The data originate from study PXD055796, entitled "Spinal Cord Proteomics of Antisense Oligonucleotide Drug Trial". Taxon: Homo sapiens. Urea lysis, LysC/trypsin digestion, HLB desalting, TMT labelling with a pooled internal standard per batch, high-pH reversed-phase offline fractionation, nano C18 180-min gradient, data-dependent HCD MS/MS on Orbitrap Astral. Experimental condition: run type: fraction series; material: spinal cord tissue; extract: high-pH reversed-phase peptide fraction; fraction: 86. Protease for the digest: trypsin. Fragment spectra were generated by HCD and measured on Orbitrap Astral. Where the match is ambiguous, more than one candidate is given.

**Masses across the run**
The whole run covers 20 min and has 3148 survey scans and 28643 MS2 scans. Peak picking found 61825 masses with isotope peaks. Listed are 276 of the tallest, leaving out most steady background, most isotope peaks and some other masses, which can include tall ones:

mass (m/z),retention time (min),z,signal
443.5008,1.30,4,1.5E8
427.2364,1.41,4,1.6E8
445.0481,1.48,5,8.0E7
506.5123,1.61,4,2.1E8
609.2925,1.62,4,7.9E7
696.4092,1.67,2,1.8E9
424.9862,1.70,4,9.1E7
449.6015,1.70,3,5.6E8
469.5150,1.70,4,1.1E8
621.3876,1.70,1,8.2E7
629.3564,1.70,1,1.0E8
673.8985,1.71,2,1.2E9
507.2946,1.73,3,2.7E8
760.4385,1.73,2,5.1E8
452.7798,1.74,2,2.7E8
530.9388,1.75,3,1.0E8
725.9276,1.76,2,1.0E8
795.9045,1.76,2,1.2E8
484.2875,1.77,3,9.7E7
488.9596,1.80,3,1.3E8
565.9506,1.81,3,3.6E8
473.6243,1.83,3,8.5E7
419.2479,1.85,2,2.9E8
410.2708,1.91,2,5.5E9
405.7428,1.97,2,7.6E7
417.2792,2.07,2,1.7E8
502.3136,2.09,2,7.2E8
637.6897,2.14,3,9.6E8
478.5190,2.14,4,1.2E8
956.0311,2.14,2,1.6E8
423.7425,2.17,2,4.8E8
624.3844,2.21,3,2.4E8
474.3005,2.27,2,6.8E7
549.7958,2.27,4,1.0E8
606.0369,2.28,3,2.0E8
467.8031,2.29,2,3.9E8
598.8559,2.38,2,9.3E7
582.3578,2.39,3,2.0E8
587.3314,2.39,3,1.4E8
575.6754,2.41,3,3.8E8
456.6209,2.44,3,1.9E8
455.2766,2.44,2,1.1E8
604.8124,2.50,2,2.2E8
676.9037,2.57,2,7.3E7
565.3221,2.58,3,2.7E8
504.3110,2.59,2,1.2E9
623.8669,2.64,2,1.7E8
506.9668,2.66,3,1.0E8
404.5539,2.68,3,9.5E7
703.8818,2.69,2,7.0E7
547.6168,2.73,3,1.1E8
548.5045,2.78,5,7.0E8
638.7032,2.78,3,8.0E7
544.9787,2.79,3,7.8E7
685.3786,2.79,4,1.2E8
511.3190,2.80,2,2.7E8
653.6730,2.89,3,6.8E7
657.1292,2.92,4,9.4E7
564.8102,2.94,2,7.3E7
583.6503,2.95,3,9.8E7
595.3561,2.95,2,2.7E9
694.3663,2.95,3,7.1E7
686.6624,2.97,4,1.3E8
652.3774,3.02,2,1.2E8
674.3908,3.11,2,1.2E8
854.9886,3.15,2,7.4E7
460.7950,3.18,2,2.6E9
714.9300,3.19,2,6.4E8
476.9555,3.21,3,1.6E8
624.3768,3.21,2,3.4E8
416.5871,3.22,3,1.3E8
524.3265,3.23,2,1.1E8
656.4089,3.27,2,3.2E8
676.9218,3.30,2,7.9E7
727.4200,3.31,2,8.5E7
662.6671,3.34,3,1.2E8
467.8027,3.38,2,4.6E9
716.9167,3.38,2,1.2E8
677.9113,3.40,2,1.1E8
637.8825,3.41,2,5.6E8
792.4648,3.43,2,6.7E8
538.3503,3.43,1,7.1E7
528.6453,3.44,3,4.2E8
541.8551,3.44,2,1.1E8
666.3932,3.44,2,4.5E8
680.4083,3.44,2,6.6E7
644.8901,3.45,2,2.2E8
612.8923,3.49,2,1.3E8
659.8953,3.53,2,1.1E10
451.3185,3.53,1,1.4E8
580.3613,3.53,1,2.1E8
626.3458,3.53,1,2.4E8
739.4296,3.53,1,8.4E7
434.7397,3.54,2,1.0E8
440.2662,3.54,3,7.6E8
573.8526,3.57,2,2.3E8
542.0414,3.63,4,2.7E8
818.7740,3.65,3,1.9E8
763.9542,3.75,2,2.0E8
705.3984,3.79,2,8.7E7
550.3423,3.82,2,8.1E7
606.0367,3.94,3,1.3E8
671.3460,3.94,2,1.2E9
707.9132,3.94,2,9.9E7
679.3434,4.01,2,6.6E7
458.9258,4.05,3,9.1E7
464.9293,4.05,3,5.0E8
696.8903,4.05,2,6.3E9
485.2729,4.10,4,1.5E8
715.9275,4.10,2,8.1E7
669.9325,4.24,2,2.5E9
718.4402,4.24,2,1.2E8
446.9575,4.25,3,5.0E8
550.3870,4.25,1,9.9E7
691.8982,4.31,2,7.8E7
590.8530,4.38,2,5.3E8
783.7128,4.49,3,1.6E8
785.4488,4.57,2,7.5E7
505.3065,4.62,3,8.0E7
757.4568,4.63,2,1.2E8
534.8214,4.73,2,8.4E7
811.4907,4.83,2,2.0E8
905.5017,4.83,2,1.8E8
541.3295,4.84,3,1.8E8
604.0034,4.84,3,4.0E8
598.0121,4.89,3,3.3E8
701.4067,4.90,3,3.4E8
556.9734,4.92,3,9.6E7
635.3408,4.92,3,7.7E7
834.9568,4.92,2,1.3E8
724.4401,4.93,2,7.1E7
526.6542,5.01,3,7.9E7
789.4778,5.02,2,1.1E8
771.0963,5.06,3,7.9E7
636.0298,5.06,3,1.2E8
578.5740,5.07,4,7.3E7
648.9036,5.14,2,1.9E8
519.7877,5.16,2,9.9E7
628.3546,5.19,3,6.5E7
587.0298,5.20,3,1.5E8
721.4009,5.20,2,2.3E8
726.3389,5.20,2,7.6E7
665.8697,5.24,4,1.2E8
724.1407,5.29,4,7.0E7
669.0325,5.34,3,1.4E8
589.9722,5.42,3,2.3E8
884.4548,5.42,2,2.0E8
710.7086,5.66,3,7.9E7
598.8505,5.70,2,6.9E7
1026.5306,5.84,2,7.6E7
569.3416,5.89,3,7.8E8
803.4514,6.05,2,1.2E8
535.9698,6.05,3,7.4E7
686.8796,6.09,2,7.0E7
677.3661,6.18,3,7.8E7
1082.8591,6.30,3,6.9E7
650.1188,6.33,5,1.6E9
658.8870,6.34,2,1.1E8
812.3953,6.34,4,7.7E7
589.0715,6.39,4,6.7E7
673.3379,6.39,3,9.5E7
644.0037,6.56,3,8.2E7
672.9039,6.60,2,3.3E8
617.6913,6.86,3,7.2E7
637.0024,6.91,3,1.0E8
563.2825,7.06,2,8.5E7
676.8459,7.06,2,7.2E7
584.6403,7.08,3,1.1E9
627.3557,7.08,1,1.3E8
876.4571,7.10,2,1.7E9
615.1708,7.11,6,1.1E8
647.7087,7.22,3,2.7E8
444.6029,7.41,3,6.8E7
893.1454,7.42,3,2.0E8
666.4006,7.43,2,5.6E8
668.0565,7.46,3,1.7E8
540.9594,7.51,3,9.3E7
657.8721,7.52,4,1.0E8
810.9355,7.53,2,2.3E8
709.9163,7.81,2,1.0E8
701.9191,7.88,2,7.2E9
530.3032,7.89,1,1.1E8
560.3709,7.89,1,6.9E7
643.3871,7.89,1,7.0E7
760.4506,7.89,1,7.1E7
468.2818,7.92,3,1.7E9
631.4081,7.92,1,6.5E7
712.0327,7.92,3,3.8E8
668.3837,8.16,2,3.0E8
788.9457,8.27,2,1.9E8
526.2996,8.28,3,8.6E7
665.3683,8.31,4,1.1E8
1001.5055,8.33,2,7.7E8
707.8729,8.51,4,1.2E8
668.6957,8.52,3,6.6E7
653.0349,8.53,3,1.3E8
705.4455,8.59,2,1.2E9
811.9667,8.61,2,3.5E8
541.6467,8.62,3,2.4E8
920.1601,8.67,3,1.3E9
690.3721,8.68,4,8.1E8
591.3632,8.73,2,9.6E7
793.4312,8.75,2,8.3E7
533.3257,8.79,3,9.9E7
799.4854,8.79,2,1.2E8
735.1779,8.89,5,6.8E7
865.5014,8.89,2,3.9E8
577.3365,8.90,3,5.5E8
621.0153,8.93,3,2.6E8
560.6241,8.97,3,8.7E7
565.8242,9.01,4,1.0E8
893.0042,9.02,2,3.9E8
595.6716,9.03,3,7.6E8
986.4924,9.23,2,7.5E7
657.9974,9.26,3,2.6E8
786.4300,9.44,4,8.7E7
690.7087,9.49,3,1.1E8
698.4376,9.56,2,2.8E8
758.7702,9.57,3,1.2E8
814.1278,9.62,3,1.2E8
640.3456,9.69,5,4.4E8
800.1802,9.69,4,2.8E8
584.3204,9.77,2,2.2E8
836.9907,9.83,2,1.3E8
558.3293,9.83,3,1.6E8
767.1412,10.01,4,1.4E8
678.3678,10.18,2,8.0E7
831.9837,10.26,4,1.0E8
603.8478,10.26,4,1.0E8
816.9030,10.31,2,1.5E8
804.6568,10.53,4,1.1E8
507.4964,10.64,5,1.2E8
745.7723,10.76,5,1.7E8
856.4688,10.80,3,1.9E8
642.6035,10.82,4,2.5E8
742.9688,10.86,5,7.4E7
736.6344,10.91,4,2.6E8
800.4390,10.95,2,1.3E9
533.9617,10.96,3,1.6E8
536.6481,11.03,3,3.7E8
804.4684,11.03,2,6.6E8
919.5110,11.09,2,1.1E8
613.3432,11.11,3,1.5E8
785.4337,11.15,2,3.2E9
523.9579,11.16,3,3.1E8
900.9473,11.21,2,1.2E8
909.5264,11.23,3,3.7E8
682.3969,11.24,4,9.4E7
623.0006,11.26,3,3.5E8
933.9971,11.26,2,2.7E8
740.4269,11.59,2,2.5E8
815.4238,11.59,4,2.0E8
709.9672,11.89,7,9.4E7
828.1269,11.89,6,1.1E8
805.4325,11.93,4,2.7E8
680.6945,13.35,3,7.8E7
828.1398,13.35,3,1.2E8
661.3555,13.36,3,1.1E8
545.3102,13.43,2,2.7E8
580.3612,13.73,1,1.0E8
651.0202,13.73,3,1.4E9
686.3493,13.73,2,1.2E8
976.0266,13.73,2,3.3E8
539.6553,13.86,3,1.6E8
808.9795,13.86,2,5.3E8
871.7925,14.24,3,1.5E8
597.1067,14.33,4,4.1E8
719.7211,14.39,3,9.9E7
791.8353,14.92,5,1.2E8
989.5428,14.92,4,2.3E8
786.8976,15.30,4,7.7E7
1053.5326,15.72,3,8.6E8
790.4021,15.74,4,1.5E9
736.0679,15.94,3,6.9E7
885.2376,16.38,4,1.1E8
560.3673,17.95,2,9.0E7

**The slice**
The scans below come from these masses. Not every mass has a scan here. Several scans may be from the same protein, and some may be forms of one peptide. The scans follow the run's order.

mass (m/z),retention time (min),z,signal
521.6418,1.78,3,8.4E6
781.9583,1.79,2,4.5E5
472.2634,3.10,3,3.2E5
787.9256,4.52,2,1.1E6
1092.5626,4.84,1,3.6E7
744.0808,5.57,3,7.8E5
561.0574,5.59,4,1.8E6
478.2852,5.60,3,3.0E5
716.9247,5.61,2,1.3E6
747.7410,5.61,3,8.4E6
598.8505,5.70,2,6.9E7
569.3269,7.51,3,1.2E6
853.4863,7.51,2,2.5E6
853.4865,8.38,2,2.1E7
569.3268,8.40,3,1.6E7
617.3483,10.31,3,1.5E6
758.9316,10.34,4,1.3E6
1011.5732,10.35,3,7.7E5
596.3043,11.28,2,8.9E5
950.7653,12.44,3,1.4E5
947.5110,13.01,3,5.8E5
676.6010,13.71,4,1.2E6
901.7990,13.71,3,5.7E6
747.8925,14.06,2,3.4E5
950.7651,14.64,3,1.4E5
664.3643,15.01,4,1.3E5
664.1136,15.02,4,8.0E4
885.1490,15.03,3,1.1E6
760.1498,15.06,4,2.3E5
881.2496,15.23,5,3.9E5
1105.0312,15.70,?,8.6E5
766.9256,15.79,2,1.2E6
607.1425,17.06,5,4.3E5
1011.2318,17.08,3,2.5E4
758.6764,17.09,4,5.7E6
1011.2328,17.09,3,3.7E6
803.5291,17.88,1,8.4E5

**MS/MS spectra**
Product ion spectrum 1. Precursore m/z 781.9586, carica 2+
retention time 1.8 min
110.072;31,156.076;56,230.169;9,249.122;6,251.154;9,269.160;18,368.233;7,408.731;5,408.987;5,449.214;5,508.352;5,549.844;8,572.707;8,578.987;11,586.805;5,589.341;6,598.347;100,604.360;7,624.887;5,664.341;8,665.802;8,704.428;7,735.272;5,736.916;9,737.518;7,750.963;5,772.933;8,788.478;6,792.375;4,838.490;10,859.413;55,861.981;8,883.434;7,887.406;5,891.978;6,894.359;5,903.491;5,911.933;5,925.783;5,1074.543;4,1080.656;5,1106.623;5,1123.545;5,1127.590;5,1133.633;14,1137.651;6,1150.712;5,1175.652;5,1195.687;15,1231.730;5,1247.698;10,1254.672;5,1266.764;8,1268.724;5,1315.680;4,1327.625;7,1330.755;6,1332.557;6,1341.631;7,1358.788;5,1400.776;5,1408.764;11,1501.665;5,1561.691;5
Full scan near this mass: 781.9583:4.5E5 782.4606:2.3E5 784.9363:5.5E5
Putative peptide: [+304.2071]-K[+304.2071]TQNDVLH 0.95
Source protein: Radixin (RDX, P35241)
Assignments: 110.072 = immonium H, 156.076 = y1, 269.160 = y2, 368.233 = y3, 589.341 = b5-H2O^2, 598.347 = b5^2, 704.428 = b7^2, 737.518 = b1, 1080.656 = b4, 1195.687 = b5

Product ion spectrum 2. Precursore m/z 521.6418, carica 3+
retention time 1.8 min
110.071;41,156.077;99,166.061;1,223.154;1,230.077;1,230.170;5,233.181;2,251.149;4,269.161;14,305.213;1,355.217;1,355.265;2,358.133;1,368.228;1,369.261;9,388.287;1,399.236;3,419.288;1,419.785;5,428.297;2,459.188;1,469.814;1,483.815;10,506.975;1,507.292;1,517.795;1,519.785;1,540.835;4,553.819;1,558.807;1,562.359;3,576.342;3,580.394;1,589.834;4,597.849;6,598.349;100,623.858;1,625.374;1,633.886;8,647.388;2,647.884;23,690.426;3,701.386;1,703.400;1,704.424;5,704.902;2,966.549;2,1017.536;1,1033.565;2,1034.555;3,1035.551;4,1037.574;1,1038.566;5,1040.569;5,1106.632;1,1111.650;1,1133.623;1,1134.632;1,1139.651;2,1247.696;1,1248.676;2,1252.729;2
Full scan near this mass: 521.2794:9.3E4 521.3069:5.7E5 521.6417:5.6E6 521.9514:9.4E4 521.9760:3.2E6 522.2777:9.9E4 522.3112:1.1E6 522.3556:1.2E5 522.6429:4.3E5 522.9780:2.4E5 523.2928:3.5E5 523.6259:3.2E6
The same neutral mass as scan 1, in a different charge state and at about the same time. The peaks in common include scan 1's b5^2, b7^2, y1, y2 and y3.
Putative peptide: [+304.2071]-K[+304.2071]TQNDVLH 0.99
Source protein: Radixin (RDX, P35241)
Assignments: 110.071 = immonium H, 156.077 = y1, 230.077 = internal ND, 251.149 = y2-H2O, 269.161 = y2, 305.213 = whole tag, 358.133 = internal QND, 368.228 = y3, 369.261 = b1^2, 419.785 = b2^2, 483.815 = b3^2, 540.835 = b4^2, 589.834 = b5-NH3^2, 598.349 = b5^2, 647.884 = b6^2, 704.424 = b7^2

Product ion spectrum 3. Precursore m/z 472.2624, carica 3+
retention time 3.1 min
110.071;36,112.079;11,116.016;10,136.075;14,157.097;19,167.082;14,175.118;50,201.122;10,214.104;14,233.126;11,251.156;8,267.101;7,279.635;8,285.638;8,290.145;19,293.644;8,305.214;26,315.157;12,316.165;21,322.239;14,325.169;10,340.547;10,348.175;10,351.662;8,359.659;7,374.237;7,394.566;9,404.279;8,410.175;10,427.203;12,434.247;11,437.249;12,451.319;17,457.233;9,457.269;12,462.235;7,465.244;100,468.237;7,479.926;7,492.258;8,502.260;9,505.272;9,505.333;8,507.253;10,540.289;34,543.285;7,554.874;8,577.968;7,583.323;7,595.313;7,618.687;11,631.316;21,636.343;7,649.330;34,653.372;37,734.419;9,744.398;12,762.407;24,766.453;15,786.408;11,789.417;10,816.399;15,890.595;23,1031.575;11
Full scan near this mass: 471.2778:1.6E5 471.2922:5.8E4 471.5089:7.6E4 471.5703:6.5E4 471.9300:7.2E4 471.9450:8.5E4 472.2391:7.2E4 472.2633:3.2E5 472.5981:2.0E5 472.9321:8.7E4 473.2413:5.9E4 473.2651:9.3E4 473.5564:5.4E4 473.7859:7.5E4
Putative peptide: [+304.2071]-C[+57.0215]PSIILHDR 0.99
Source protein: Prenylcysteine oxidase 1 (PCYOX1, Q9UHG3)
Assignments: 110.071 = immonium H, 175.118 = y1, 201.122 = internal SI, 214.104 = y3^2, 290.145 = y2, 305.214 = whole tag, 410.175 = y3-NH3, 427.203 = y3, 437.249 = a1, 465.244 = b1, 540.289 = y4, 631.316 = b3-H2O, 636.343 = y5-NH3, 649.330 = b3, 653.372 = y5, 734.419 = a4, 744.398 = b4-H2O, 762.407 = b4, 766.453 = y6

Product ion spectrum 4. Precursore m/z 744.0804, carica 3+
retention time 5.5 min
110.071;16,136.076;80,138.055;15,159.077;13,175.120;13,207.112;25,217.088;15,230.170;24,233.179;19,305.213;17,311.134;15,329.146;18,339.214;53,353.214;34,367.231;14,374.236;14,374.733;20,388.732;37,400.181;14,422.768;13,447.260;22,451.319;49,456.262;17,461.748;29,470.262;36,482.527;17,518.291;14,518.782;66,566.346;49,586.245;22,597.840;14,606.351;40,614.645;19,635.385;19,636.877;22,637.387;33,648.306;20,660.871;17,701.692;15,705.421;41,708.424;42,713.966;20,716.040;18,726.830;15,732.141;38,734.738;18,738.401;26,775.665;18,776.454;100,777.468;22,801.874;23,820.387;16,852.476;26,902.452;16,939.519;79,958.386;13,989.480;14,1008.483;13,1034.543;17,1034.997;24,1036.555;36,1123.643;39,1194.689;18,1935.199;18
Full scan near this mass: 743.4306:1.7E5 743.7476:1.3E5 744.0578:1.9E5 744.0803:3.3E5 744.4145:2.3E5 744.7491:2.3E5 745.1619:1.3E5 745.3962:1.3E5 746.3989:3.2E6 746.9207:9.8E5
Putative peptide: [+304.2071]-R[+0.9840]SGVAYIAAPSGSAADK[+304.2071] 0.90
Source protein: Bifunctional purine biosynthesis protein ATIC (ATIC, P31939)
Assignments: 136.076 = immonium Y, 159.077 = internal SA, 305.213 = whole tag, 329.146 = internal PSGS, 353.214 = b4^2, 388.732 = b5^2, 400.181 = internal PSGSA, 447.260 = internal VAYI, 451.319 = y1, 461.748 = b6-NH3^2, 470.262 = b6^2, 518.291 = b7-NH3^2, 518.782 = y8^2, 566.346 = y2, 597.840 = b9^2, 606.351 = b3, 637.387 = y3, 705.421 = b4, 708.424 = y4, 738.401 = precursor-NH3^3, 776.454 = b5, 852.476 = y6, 939.519 = b6, 1036.555 = y8, 1123.643 = b8, 1194.689 = b9

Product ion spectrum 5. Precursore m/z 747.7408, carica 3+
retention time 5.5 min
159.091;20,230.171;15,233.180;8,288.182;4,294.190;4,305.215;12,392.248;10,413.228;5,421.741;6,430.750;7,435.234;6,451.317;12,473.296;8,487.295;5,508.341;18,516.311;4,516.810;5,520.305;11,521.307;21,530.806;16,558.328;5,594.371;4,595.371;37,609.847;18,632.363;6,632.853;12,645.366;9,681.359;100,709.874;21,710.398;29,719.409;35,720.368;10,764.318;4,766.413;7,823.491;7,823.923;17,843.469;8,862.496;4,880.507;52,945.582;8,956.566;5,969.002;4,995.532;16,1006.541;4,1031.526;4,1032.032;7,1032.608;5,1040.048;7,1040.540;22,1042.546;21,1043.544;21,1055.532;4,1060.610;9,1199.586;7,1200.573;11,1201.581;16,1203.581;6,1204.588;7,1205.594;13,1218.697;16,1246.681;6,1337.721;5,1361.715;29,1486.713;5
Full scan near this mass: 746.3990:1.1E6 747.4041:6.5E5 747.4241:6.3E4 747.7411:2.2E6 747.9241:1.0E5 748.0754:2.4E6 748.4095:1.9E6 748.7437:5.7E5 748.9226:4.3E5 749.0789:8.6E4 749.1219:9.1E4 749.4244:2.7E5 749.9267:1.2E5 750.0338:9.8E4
Putative peptide: [+304.2071]-NRPTSISWDGLDSGK[+304.2071] 0.99
Source protein: Phosphatidylethanolamine-binding protein 1 (PEBP1, P30086)
Assignments: 159.091 = immonium W, 288.182 = b2^2, 305.215 = whole tag, 421.741 = b5-H2O^2, 430.750 = b5^2, 451.317 = y1, 487.295 = b6^2, 508.341 = y2, 530.806 = b7^2, 558.328 = b2-NH3, 595.371 = y3, 681.359 = b9^2, 709.874 = b10^2, 710.398 = y4, 766.413 = b11^2, 823.491 = y5, 823.923 = b12^2, 843.469 = b5-NH3, 862.496 = y6-H2O, 880.507 = y6, 995.532 = y7, 1032.608 = a7, 1060.610 = b7, 1218.697 = a8, 1246.681 = b8, 1361.715 = b9

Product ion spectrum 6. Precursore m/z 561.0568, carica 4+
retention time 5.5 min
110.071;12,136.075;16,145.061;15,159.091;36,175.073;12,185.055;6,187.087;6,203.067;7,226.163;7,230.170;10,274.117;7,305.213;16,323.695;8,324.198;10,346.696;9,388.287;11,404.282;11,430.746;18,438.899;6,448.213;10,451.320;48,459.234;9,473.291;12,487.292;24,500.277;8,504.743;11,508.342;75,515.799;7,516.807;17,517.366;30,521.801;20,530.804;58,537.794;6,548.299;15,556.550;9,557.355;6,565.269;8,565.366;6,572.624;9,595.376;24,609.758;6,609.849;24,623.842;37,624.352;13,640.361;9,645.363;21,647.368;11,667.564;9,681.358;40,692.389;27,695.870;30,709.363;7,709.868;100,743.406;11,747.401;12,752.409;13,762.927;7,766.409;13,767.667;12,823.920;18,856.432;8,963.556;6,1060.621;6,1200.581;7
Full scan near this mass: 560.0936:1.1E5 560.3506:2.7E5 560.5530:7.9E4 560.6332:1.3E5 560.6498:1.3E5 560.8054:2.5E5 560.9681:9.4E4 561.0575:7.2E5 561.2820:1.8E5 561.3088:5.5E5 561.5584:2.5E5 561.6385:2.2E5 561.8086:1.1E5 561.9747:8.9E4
The same neutral mass as scan 5, in a different charge state and at about the same time. The peaks in common include scan 5's b7^2, b9^2, b10^2, b11^2, b12^2, y1, y2 and y3.
Putative peptide: [+304.2071]-NRPTSISWDGLDSGK[+304.2071] 0.99
Source protein: Phosphatidylethanolamine-binding protein 1 (PEBP1, P30086)
Assignments: 145.061 = internal SG, 159.091 = immonium W, 175.073 = internal DS-CO, 185.055 = internal DS-H2O, 203.067 = internal DS, 226.163 = y1^2, 274.117 = internal SW, 305.213 = whole tag, 346.696 = y4-H2O^2, 430.746 = b5^2, 451.320 = y1, 487.292 = b6^2, 508.342 = y2, 521.801 = b7-H2O^2, 530.804 = b7^2, 556.550 = precursor-H2O^4, 557.355 = b2-H2O, 595.376 = y3, 623.842 = b8^2, 681.358 = b9^2, 692.389 = y4-H2O, 709.868 = b10^2, 766.409 = b11^2, 823.920 = b12^2, 1060.621 = b7

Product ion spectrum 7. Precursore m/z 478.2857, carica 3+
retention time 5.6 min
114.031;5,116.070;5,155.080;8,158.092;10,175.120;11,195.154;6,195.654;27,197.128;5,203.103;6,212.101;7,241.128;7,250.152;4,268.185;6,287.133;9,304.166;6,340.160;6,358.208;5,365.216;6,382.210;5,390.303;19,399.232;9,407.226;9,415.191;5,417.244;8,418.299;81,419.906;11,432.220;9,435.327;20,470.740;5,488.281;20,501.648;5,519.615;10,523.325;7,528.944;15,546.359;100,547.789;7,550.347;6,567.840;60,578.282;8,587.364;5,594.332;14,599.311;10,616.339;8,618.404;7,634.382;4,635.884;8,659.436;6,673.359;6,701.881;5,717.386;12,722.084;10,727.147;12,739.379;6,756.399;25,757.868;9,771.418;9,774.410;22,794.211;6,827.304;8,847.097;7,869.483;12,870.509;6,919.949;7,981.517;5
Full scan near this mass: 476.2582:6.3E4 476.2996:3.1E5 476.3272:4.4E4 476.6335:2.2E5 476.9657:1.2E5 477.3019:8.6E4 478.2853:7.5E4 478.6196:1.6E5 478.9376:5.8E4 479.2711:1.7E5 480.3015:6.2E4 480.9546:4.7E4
Putative peptide: [+304.2071]-IQIGTQAIER 0.99
Source protein: E3 ubiquitin-protein ligase UBR4 (UBR4, Q5T4S7)
Assignments: 158.092 = y1-NH3, 175.120 = y1, 287.133 = y2-NH3, 304.166 = y2, 390.303 = a1, 399.232 = y3-H2O, 417.244 = y3, 418.299 = b1, 488.281 = y4, 546.359 = b2, 599.311 = y5-NH3, 616.339 = y5, 659.436 = b3, 717.386 = y6, 756.399 = y7-H2O, 774.410 = y7, 869.483 = y8-H2O

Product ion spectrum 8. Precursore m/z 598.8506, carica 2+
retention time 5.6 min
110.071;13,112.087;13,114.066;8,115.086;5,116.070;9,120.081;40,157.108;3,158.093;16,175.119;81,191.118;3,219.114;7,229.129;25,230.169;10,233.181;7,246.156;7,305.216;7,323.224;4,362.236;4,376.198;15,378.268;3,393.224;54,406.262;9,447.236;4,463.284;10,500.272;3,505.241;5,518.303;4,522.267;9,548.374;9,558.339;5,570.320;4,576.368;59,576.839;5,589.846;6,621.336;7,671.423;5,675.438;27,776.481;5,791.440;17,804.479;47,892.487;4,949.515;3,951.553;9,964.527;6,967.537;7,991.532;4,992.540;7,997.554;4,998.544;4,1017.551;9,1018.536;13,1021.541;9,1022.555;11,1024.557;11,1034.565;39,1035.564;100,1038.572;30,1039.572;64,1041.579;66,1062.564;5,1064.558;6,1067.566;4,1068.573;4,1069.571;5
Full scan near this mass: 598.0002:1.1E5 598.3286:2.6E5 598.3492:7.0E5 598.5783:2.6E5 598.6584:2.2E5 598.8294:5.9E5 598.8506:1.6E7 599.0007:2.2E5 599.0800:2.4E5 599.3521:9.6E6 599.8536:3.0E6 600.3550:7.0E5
Putative peptide: [+304.2071]-TGLVEFAR 0.99
Source protein: Bifunctional purine biosynthesis protein ATIC (ATIC, P31939)
Assignments: 112.087 = immonium R-NH3, 120.081 = immonium F, 157.108 = y1-H2O, 158.093 = y1-NH3, 175.119 = y1, 191.118 = internal FA-CO, 219.114 = internal FA, 229.129 = y2-NH3, 246.156 = y2, 305.216 = whole tag, 376.198 = y3-NH3, 378.268 = a1, 393.224 = y3, 406.262 = b1, 463.284 = b2, 505.241 = y4-NH3, 522.267 = y4, 548.374 = a3, 576.368 = b3, 589.846 = precursor-H2O^2, 621.336 = y5, 675.438 = b4, 776.481 = a5, 791.440 = y7, 804.479 = b5, 951.553 = b6

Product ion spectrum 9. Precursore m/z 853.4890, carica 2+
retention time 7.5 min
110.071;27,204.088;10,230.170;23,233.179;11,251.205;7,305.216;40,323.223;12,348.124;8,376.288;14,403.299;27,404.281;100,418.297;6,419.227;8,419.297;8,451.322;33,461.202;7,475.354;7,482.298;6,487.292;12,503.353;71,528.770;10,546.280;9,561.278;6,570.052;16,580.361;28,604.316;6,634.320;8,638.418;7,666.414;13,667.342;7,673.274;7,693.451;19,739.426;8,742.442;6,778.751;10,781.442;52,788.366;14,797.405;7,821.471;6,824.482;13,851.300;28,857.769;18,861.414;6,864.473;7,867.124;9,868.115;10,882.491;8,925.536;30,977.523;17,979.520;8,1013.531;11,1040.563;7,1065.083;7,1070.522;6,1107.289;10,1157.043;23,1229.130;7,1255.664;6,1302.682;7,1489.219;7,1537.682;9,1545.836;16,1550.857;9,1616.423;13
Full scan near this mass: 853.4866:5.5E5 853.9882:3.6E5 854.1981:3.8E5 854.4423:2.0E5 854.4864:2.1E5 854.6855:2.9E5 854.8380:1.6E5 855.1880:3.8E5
Putative peptide: [+304.2071]-VVYDTMIEK[+304.2071] 0.99
Source protein: Receptor-type tyrosine-protein phosphatase zeta (PTPRZ1, P23471)
Assignments: 305.216 = whole tag, 348.124 = internal DTM, 376.288 = a1, 404.281 = b1, 451.322 = y1, 475.354 = a2, 503.353 = b2, 580.361 = y2, 638.418 = a3, 666.414 = b3, 693.451 = y3, 781.442 = b4, 824.482 = y4, 864.473 = b5-H2O, 882.491 = b5, 925.536 = y5, 1013.531 = b6, 1040.563 = y6, 1255.664 = b8, 1302.682 = y8

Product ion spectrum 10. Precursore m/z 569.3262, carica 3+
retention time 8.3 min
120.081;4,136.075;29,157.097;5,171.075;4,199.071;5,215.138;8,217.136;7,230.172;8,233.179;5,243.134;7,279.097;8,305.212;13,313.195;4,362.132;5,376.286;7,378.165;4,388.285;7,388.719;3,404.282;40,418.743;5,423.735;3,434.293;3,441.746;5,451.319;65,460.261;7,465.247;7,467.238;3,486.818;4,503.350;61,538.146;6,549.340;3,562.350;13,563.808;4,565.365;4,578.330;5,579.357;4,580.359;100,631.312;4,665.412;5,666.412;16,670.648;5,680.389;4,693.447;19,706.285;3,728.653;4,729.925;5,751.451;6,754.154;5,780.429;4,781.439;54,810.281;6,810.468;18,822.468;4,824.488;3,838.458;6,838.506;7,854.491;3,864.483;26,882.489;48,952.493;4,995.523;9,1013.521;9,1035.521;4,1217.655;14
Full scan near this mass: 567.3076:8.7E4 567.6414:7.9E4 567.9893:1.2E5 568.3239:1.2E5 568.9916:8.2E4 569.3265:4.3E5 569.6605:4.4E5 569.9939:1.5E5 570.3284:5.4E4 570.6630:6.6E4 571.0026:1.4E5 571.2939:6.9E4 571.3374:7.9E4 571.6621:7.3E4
The same neutral mass as scan 9, in a different charge state. Recurring here: scan 9's b3, b4, b5, b6, y1, y2, y3 and y4.
Putative peptide: [+304.2071]-VVYDTMIEK[+304.2071] 0.99
Source protein: Receptor-type tyrosine-protein phosphatase zeta (PTPRZ1, P23471)
Assignments: 136.075 = immonium Y, 215.138 = internal IE-CO, 243.134 = internal IE, 279.097 = internal YD, 305.212 = whole tag, 376.286 = a1, 378.165 = internal VYD, 404.282 = b1, 434.293 = y1-NH3, 451.319 = y1, 503.350 = b2, 562.350 = y2-H2O, 580.359 = y2, 666.412 = b3, 693.447 = y3, 781.439 = b4, 824.488 = y4, 854.491 = a5, 864.483 = b5-H2O, 882.489 = b5, 995.523 = b6-H2O, 1013.521 = b6

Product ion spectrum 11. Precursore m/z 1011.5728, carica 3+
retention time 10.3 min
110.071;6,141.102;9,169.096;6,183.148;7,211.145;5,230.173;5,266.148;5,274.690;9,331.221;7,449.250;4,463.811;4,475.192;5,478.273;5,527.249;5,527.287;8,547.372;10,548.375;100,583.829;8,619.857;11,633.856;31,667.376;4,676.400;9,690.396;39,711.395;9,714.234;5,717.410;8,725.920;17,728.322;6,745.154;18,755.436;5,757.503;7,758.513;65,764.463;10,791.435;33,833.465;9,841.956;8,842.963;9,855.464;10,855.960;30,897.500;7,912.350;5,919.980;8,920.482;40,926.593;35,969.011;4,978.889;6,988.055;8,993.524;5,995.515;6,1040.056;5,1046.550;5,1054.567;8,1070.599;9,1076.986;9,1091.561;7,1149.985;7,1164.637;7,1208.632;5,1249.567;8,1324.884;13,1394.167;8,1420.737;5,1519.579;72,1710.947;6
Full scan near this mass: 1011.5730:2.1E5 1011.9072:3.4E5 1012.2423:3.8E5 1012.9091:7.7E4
Putative peptide: [+304.2071]-RSPEAPQPVIAMEEPAVPAPLPK[+304.2071] 0.99
Source protein: Hematopoietic lineage cell-specific protein (HCLS1, P14317)
Assignments: 141.102 = internal AP-CO, 169.096 = internal AP, 183.148 = internal PL-CO, 211.145 = internal PL, 266.148 = internal PAP, 274.690 = y2^2, 463.811 = y6^2, 527.287 = b7-NH3^2, 548.375 = y2, 633.856 = b9^2, 690.396 = b10^2, 717.410 = b11-NH3^2, 725.920 = b11^2, 758.513 = y4, 791.435 = b12^2, 855.960 = b13^2, 920.482 = b14^2, 926.593 = y6, 969.011 = b15^2, 995.515 = b16-H2O^2, 1070.599 = b7, 1710.947 = b13

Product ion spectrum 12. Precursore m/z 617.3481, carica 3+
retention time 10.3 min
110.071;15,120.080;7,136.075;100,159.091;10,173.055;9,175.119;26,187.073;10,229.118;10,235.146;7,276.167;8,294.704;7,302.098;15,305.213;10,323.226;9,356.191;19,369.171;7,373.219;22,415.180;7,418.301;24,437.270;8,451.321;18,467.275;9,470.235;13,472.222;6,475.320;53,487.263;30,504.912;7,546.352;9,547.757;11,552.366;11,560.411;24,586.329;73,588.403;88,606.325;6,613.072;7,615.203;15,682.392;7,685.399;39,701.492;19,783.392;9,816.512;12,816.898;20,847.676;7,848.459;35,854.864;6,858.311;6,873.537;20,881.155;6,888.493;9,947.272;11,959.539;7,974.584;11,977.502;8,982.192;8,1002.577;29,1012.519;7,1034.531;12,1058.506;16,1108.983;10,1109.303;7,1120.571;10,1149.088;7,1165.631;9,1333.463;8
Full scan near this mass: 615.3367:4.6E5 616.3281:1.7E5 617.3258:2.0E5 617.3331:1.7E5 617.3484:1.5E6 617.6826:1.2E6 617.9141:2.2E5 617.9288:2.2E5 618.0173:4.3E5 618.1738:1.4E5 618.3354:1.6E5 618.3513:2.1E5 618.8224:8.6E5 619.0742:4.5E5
Putative peptide: [+304.2071]-IGIIDGEYVVNPTR 0.99
Source protein: Polyribonucleotide nucleotidyltransferase 1, mitochondrial (PNPT1, Q8TCS8)
Assignments: 136.075 = immonium Y, 173.055 = internal DG, 175.119 = y1, 187.073 = internal GE, 229.118 = internal ID, 276.167 = y2, 302.098 = internal DGE, 305.213 = whole tag, 356.191 = y3-NH3, 373.219 = y3, 415.180 = internal IDGE, 418.301 = b1, 470.235 = y4-NH3, 475.320 = b2, 487.263 = y4, 560.411 = a3, 586.329 = y5, 588.403 = b3, 685.399 = y6, 701.492 = b4, 816.512 = b5, 848.459 = y7, 873.537 = b6, 974.584 = a7, 977.502 = y8, 1002.577 = b7, 1034.531 = y9, 1165.631 = b8

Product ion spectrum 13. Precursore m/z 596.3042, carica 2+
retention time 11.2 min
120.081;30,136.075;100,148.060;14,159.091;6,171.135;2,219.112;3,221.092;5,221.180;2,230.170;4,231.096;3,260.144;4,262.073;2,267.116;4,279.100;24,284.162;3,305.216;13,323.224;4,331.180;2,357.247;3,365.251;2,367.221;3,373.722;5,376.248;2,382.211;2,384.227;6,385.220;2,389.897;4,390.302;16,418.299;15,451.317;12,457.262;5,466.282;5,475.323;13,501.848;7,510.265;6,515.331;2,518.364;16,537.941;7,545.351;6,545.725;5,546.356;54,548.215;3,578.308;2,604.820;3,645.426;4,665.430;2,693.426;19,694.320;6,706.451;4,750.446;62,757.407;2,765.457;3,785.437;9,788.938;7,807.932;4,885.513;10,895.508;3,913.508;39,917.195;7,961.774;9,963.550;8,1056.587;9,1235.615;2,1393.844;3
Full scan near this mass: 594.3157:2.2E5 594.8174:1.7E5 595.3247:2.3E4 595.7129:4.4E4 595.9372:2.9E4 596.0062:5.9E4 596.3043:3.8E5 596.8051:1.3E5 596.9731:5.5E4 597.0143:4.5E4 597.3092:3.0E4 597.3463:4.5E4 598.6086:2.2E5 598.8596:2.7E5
Putative peptide: [+304.2071]-IGAFGYME 0.99
Source protein: Transforming protein RhoA (RHOA, P61586)
Assignments: 120.081 = immonium F, 136.075 = immonium Y, 148.060 = y1, 219.112 = internal AF, 221.092 = internal GY, 279.100 = y2, 305.216 = whole tag, 390.302 = a1, 418.299 = b1, 475.323 = b2, 518.364 = a3, 546.356 = b3, 665.430 = a4, 693.426 = b4, 750.446 = b5, 885.513 = a6, 913.508 = b6

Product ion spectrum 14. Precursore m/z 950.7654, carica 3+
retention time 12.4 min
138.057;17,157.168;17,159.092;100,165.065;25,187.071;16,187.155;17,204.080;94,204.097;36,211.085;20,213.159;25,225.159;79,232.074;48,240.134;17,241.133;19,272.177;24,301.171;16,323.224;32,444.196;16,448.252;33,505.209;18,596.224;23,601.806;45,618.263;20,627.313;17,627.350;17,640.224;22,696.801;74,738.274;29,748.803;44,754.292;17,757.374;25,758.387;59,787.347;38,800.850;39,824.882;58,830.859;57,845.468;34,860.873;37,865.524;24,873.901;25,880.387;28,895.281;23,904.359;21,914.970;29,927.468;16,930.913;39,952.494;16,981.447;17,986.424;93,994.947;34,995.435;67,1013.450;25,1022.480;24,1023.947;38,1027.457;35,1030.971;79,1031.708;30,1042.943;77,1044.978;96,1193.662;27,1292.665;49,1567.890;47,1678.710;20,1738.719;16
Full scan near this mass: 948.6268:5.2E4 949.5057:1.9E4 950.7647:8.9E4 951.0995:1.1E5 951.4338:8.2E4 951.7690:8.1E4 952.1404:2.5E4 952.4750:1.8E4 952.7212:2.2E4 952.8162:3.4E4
Putative peptide: [+304.2071]-FQDMMGHGSDYSLSEVLWVC[+57.0215]AN 0.65
Source protein: X-ray repair cross-complementing protein 6 (XRCC6, P12956), if the peptide is right
Assignments: 159.092 = immonium W, 187.071 = y2-NH3, 204.097 = y2, 696.801 = b10-H2O^2, 787.347 = b11^2, 830.859 = b12^2, 930.913 = b14^2, 986.424 = b15-H2O^2, 995.435 = b15^2, 1044.978 = b16^2

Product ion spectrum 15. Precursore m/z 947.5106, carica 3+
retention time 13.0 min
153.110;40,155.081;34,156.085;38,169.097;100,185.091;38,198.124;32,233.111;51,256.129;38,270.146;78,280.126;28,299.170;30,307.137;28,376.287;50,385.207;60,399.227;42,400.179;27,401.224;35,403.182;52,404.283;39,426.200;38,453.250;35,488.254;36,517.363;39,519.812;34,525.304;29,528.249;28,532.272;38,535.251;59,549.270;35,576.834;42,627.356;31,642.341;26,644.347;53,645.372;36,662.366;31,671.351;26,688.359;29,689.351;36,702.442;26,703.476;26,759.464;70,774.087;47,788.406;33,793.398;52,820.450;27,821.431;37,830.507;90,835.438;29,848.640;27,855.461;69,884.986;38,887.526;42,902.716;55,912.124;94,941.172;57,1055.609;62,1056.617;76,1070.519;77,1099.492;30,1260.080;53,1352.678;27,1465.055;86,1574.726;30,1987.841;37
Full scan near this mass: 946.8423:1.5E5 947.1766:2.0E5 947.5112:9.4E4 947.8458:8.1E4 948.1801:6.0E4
Putative peptide: [+304.2071]-VLGAGGAGPAPATPSRTPSLSPASSLDV picked at isotope +3 0.90
Source protein: Echinoderm microtubule-associated protein-like 3 (EML3, Q32P44)
Assignments: 233.111 = y2, 376.287 = a1, 404.283 = b1, 517.363 = b2, 688.359 = y7, 702.442 = b5, 759.464 = b6, 830.507 = b7, 887.526 = b8, 1055.609 = b10, 1056.617 = b10 13C

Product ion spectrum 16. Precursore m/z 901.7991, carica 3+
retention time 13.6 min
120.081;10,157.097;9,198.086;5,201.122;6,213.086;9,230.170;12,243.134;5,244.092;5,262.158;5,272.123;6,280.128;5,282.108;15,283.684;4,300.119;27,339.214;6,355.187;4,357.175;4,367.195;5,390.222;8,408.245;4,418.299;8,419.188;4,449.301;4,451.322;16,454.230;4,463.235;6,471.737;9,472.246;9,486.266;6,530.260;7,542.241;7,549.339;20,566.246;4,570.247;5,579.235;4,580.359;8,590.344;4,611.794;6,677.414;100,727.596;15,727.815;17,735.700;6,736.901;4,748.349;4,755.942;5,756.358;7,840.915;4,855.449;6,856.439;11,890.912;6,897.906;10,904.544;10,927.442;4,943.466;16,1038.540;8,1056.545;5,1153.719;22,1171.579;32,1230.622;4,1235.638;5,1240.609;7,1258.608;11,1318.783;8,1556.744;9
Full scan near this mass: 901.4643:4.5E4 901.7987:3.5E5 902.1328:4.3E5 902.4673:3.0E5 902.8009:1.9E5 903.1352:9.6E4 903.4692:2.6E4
Putative peptide: [+304.2071]-LMC[+57.0215]FSIDSPDSLENIPEK[+304.2071] 0.99
Source protein: Transforming protein RhoA (RHOA, P61586) (or a close relative)
Assignments: 120.081 = immonium F, 201.122 = internal SI, 213.086 = internal PD, 243.134 = internal LE, 244.092 = internal EN, 282.108 = internal DSP-H2O, 300.119 = internal DSP, 339.214 = y3^2, 357.175 = internal LEN, 418.299 = b1, 451.322 = y1, 454.230 = internal ENIP, 542.241 = internal PDSLE, 549.339 = b2, 580.359 = y2, 677.414 = y3, 856.439 = b4, 904.544 = y5, 943.466 = b5, 1038.540 = b6-H2O, 1056.545 = b6, 1171.579 = b7, 1230.622 = a8, 1240.609 = b8-H2O, 1258.608 = b8

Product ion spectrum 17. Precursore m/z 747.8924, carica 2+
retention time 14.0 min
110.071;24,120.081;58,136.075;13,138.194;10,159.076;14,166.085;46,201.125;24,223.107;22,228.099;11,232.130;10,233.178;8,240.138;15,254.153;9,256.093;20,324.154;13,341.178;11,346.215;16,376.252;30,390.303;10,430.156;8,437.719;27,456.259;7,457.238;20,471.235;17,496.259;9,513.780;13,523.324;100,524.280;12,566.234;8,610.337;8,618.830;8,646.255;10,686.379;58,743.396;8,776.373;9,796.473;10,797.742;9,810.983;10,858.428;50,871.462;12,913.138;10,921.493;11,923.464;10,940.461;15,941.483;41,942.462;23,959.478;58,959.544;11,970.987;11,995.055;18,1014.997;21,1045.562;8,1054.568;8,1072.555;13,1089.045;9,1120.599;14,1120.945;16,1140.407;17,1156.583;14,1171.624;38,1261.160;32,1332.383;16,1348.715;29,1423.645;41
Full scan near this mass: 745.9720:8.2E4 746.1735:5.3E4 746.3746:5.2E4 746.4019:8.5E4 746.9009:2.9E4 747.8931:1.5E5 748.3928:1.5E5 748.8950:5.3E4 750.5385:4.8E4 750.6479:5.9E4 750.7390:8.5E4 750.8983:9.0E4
Putative peptide: [+304.2071]-AFYGDTLVTGF 0.99
Source protein: Methylcrotonoyl-CoA carboxylase beta chain, mitochondrial (MCCC2, Q9HCC0)
Assignments: 120.081 = immonium F, 136.075 = immonium Y, 159.076 = internal TG, 166.085 = y1, 223.107 = y2, 324.154 = y3, 376.252 = b1, 523.324 = b2, 686.379 = b3, 743.396 = b4, 858.428 = b5, 959.478 = b6, 1072.555 = b7, 1171.624 = b8

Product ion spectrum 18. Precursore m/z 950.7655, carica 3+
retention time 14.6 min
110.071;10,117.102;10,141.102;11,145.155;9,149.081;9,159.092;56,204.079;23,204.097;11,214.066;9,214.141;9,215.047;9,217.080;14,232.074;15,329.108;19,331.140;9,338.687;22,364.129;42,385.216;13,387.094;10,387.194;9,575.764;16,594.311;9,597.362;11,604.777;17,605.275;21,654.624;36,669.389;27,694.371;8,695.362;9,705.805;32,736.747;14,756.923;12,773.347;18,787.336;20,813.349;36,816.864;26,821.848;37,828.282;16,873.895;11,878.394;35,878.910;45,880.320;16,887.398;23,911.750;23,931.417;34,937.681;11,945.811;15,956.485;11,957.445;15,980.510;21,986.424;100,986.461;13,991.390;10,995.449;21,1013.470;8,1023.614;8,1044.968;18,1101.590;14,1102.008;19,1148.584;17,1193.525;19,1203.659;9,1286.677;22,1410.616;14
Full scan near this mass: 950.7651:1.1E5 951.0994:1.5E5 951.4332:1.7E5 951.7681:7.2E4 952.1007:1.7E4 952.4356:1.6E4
Putative peptide: [+304.2071]-FQDMMGHGSDYSLSEVLWVC[+57.0215]AN 0.90
Source protein: X-ray repair cross-complementing protein 6 (XRCC6, P12956)
Assignments: 110.071 = immonium H, 159.092 = immonium W, 204.097 = y2, 331.140 = internal VC[+57.0215]A, 364.129 = y3, 604.777 = b8^2, 605.275 = b8^2 13C, 695.362 = b3, 705.805 = b10^2, 787.336 = b11^2, 821.848 = b12-H2O^2, 878.394 = b13-H2O^2, 887.398 = b13^2, 957.445 = b5, 986.424 = b15-H2O^2, 1044.968 = b16^2, 1410.616 = b10

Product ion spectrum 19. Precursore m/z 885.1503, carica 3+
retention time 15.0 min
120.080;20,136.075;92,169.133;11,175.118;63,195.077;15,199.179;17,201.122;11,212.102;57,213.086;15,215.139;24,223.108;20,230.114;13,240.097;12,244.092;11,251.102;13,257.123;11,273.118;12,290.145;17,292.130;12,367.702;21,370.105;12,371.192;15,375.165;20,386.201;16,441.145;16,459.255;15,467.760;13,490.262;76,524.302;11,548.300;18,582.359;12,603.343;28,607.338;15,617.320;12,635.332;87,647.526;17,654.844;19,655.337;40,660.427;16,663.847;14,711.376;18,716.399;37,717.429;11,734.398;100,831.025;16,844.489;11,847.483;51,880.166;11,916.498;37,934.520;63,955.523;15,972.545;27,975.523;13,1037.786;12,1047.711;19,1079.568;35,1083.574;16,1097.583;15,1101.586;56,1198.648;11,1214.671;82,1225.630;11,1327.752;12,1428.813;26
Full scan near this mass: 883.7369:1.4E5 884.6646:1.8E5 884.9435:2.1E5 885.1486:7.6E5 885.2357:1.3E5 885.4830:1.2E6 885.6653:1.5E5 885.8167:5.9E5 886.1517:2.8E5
Putative peptide: [+304.2071]-ENSVLSYQTILEQQILSIDR 0.99
Source protein: Protein phosphatase 1L (PPM1L, Q5SGD2)
Assignments: 136.075 = immonium Y, 175.118 = y1, 201.122 = internal LS, 212.102 = internal QT-H2O, 215.139 = internal TI, 223.108 = internal SY-CO, 230.114 = internal QT, 251.102 = internal SY, 257.123 = internal QQ, 273.118 = y2-NH3, 290.145 = y2, 292.130 = internal YQ, 371.192 = internal LEQ, 386.201 = y3-NH3, 490.262 = y4, 548.300 = b2, 603.343 = y5, 607.338 = a3, 617.320 = b3-H2O, 635.332 = b3, 734.398 = b4, 844.489 = y7, 847.483 = b5, 916.498 = b6-H2O, 934.520 = b6, 955.523 = y8-NH3, 972.545 = y8, 1079.568 = b7-H2O, 1083.574 = y9-H2O, 1097.583 = b7, 1101.586 = y9, 1214.671 = y10, 1225.630 = b8, 1327.752 = y11, 1428.813 = y12

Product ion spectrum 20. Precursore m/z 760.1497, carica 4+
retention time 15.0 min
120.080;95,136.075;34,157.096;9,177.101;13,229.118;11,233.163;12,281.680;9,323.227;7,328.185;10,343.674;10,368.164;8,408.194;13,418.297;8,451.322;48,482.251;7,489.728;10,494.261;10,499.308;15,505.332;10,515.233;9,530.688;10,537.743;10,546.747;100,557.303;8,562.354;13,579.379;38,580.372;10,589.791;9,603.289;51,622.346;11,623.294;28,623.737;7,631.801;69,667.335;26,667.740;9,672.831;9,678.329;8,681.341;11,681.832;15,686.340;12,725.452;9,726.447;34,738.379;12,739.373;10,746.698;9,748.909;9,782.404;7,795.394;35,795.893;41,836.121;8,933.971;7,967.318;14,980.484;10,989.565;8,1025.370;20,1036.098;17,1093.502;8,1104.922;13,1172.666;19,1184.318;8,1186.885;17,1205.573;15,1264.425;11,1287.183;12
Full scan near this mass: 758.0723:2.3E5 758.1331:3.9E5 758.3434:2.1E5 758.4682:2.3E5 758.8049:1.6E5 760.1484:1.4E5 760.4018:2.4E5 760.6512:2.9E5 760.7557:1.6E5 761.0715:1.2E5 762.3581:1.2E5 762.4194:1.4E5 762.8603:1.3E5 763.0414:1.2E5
Putative peptide: [+304.2071]-DHEEYNIGVLDIYGFEIFQK[+304.2071] 0.99
Source protein: Unconventional myosin-Ie (MYO1E, Q12965)
Assignments: 120.080 = immonium F, 136.075 = immonium Y, 157.096 = internal GV, 229.118 = internal LD, 281.680 = y2-NH3^2, 328.185 = internal VLD, 343.674 = b3^2, 408.194 = b4^2, 451.322 = y1, 489.728 = b5^2, 537.743 = b6-H2O^2, 546.747 = b6^2, 557.303 = b2, 562.354 = y2-NH3, 579.379 = y2, 603.289 = b7^2, 623.294 = b8-NH3^2, 631.801 = b8^2, 672.831 = b9-NH3^2, 681.341 = b9^2, 686.340 = b3, 726.447 = y3, 795.394 = b11^2, 795.893 = b11^2 13C, 1172.666 = y7, 1205.573 = b7

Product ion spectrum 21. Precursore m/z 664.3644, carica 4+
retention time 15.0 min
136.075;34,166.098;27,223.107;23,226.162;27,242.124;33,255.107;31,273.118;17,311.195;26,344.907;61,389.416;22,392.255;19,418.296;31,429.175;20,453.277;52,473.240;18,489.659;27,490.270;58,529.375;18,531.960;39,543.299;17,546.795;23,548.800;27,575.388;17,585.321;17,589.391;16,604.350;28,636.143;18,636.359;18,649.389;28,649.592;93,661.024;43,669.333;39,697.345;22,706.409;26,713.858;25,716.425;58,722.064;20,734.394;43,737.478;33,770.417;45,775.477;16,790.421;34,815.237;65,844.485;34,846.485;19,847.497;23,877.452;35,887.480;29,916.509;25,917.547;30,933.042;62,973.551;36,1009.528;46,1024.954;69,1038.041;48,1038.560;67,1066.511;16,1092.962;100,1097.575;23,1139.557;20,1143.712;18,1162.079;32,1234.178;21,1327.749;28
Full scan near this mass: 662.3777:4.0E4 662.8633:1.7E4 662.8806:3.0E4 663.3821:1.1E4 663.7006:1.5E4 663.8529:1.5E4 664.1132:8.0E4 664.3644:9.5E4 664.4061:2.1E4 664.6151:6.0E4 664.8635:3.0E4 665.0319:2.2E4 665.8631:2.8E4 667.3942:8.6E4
Putative peptide: [+304.2071]-ENSVLSYQTILEQQILSIDR picked at isotope +1 0.90
Source protein: Protein phosphatase 1L (PPM1L, Q5SGD2)
Assignments: 136.075 = immonium Y, 273.118 = y2-NH3, 473.240 = y4-NH3, 716.425 = y6, 734.394 = b4, 770.417 = y13-NH3^2, 844.485 = y7, 916.509 = b6-H2O, 1097.575 = b7, 1327.749 = y11

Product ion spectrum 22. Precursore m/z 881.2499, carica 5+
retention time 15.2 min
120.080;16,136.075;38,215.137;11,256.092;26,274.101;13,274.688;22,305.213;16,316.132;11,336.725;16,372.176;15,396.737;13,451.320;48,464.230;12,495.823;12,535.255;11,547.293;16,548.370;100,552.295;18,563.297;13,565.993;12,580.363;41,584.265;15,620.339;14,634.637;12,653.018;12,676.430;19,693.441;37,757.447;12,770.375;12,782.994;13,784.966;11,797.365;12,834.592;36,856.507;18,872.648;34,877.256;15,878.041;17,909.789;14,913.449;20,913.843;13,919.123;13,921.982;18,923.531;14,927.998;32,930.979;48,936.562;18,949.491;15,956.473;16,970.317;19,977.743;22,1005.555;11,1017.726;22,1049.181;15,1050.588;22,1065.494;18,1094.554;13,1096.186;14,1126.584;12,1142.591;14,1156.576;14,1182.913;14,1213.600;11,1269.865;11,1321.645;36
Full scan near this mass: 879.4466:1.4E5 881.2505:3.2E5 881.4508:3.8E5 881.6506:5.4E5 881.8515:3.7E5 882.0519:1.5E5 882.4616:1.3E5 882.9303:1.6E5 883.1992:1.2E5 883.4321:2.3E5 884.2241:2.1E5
Putative peptide: [+304.2071]-LITGC[+57.0215]YNILANHADPNSGLDESILEEC[+57.0215]LQYLEK[+304.2071] picked at isotope +1 0.60
Source protein: E3 ubiquitin-protein ligase UBR4 (UBR4, Q5T4S7), if the peptide is right
Assignments: 136.075 = immonium Y, 305.213 = whole tag, 372.176 = internal LEE, 451.320 = y1, 580.363 = y2, 584.265 = internal PNSGLD, 620.339 = y7-H2O^2, 693.441 = y3, 856.507 = y4, 921.982 = b14-H2O^2, 930.979 = b14^2, 1126.584 = b7, 1156.576 = b19-NH3^2, 1213.600 = b20-H2O^2, 1321.645 = b22-H2O^2

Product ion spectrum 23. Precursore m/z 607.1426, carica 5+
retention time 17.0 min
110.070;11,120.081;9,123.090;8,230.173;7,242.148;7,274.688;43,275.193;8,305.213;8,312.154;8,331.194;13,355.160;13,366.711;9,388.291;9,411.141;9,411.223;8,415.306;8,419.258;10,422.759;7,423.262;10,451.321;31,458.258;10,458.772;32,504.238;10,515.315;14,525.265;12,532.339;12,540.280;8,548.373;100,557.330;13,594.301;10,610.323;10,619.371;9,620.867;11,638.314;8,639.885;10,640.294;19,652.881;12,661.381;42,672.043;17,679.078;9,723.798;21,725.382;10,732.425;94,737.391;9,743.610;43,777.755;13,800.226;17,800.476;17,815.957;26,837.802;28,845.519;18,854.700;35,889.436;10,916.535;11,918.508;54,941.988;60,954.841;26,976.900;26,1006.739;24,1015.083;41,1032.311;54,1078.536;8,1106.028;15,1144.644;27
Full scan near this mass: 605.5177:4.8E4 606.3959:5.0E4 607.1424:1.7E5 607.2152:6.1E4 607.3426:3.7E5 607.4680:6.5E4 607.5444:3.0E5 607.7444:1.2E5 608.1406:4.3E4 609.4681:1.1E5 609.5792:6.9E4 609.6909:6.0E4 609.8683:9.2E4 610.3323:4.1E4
Putative peptide: [+304.2071]-NLEALALDLMEPEQAVDLTLPK[+304.2071] 0.90
Source protein: X-ray repair cross-complementing protein 6 (XRCC6, P12956)
Assignments: 274.688 = y2^2, 305.213 = whole tag, 355.160 = internal PEQ, 419.258 = b1, 451.321 = y1, 515.315 = b2-NH3, 525.265 = internal PEQAV, 532.339 = b2, 548.373 = y2, 640.294 = internal PEQAVD, 661.381 = b3, 732.425 = b4, 845.519 = b5, 916.535 = b6, 1144.644 = b8

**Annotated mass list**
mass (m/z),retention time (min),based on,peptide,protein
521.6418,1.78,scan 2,[+304.2071]-K[+304.2071]TQNDVLH,RDX
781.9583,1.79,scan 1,[+304.2071]-K[+304.2071]TQNDVLH,RDX
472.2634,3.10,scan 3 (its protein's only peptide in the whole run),[+304.2071]-C[+57.0215]PSIILHDR,PCYOX1 (rests on one peptide)
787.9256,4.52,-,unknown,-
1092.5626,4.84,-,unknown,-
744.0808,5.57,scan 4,[+304.2071]-R[+0.9840]SGVAYIAAPSGSAADK[+304.2071],ATIC
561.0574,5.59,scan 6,[+304.2071]-NRPTSISWDGLDSGK[+304.2071],PEBP1
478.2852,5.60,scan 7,[+304.2071]-IQIGTQAIER,UBR4
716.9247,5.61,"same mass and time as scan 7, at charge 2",[+304.2071]-IQIGTQAIER,UBR4
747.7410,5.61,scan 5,[+304.2071]-NRPTSISWDGLDSGK[+304.2071],PEBP1
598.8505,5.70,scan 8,[+304.2071]-TGLVEFAR,ATIC
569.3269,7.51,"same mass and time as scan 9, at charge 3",[+304.2071]-VVYDTMIEK[+304.2071],PTPRZ1
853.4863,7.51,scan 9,[+304.2071]-VVYDTMIEK[+304.2071],PTPRZ1
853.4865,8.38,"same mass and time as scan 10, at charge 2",[+304.2071]-VVYDTMIEK[+304.2071],PTPRZ1
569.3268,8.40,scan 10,[+304.2071]-VVYDTMIEK[+304.2071],PTPRZ1
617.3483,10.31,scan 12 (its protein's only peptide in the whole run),[+304.2071]-IGIIDGEYVVNPTR,PNPT1 (rests on one peptide)
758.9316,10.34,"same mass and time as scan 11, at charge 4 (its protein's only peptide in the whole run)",[+304.2071]-RSPEAPQPVIAMEEPAVPAPLPK[+304.2071],HCLS1 (rests on one peptide)
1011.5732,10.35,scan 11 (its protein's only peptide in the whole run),[+304.2071]-RSPEAPQPVIAMEEPAVPAPLPK[+304.2071],HCLS1 (rests on one peptide)
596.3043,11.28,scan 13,[+304.2071]-IGAFGYME,RHOA
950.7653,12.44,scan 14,[+304.2071]-FQDMMGHGSDYSLSEVLWVC[+57.0215]AN (uncertain),"XRCC6, if the peptide is right"
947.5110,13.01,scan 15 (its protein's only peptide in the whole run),[+304.2071]-VLGAGGAGPAPATPSRTPSLSPASSLDV picked at isotope +3,EML3 (rests on one peptide)
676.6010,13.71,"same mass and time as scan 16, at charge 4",[+304.2071]-LMC[+57.0215]FSIDSPDSLENIPEK[+304.2071],RHOA (or a close relative)
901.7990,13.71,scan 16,[+304.2071]-LMC[+57.0215]FSIDSPDSLENIPEK[+304.2071],RHOA (or a close relative)
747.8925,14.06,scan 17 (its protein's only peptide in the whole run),[+304.2071]-AFYGDTLVTGF,MCCC2 (rests on one peptide)
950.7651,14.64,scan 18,[+304.2071]-FQDMMGHGSDYSLSEVLWVC[+57.0215]AN,XRCC6
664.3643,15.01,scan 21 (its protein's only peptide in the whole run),[+304.2071]-ENSVLSYQTILEQQILSIDR picked at isotope +1,PPM1L (rests on one peptide)
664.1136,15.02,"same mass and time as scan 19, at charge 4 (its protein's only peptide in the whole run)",[+304.2071]-ENSVLSYQTILEQQILSIDR,PPM1L (rests on one peptide)
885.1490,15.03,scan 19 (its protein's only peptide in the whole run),[+304.2071]-ENSVLSYQTILEQQILSIDR,PPM1L (rests on one peptide)
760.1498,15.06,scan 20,[+304.2071]-DHEEYNIGVLDIYGFEIFQK[+304.2071],MYO1E
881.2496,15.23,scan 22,[+304.2071]-LITGC[+57.0215]YNILANHADPNSGLDESILEEC[+57.0215]LQYLEK[+304.2071] picked at isotope +1 (uncertain),"UBR4, if the peptide is right"
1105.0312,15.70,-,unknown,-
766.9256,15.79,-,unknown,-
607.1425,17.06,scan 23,[+304.2071]-NLEALALDLMEPEQAVDLTLPK[+304.2071],XRCC6
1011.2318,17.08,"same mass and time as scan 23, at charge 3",[+304.2071]-NLEALALDLMEPEQAVDLTLPK[+304.2071],XRCC6
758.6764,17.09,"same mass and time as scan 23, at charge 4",[+304.2071]-NLEALALDLMEPEQAVDLTLPK[+304.2071],XRCC6
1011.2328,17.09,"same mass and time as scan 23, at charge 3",[+304.2071]-NLEALALDLMEPEQAVDLTLPK[+304.2071],XRCC6
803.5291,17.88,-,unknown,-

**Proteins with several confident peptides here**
- Scans 4 and 8: 2 peptides of Bifunctional purine biosynthesis protein ATIC (ATIC, P31939). These scans cover residues 15-22 and 553-569 of its 592 residues.
- Scans 13 and 16: 2 peptides of Transforming protein RhoA (RHOA, P61586). These scans cover residues 81-98 and 151-158 of its 193 residues. 1 of the peptides could also come from a close relative.
- Scans 18 and 23: 2 peptides of X-ray repair cross-complementing protein 6 (XRCC6, P12956). These scans cover residues 131-152 and 489-510 of its 609 residues. Scan 14 may belong here too.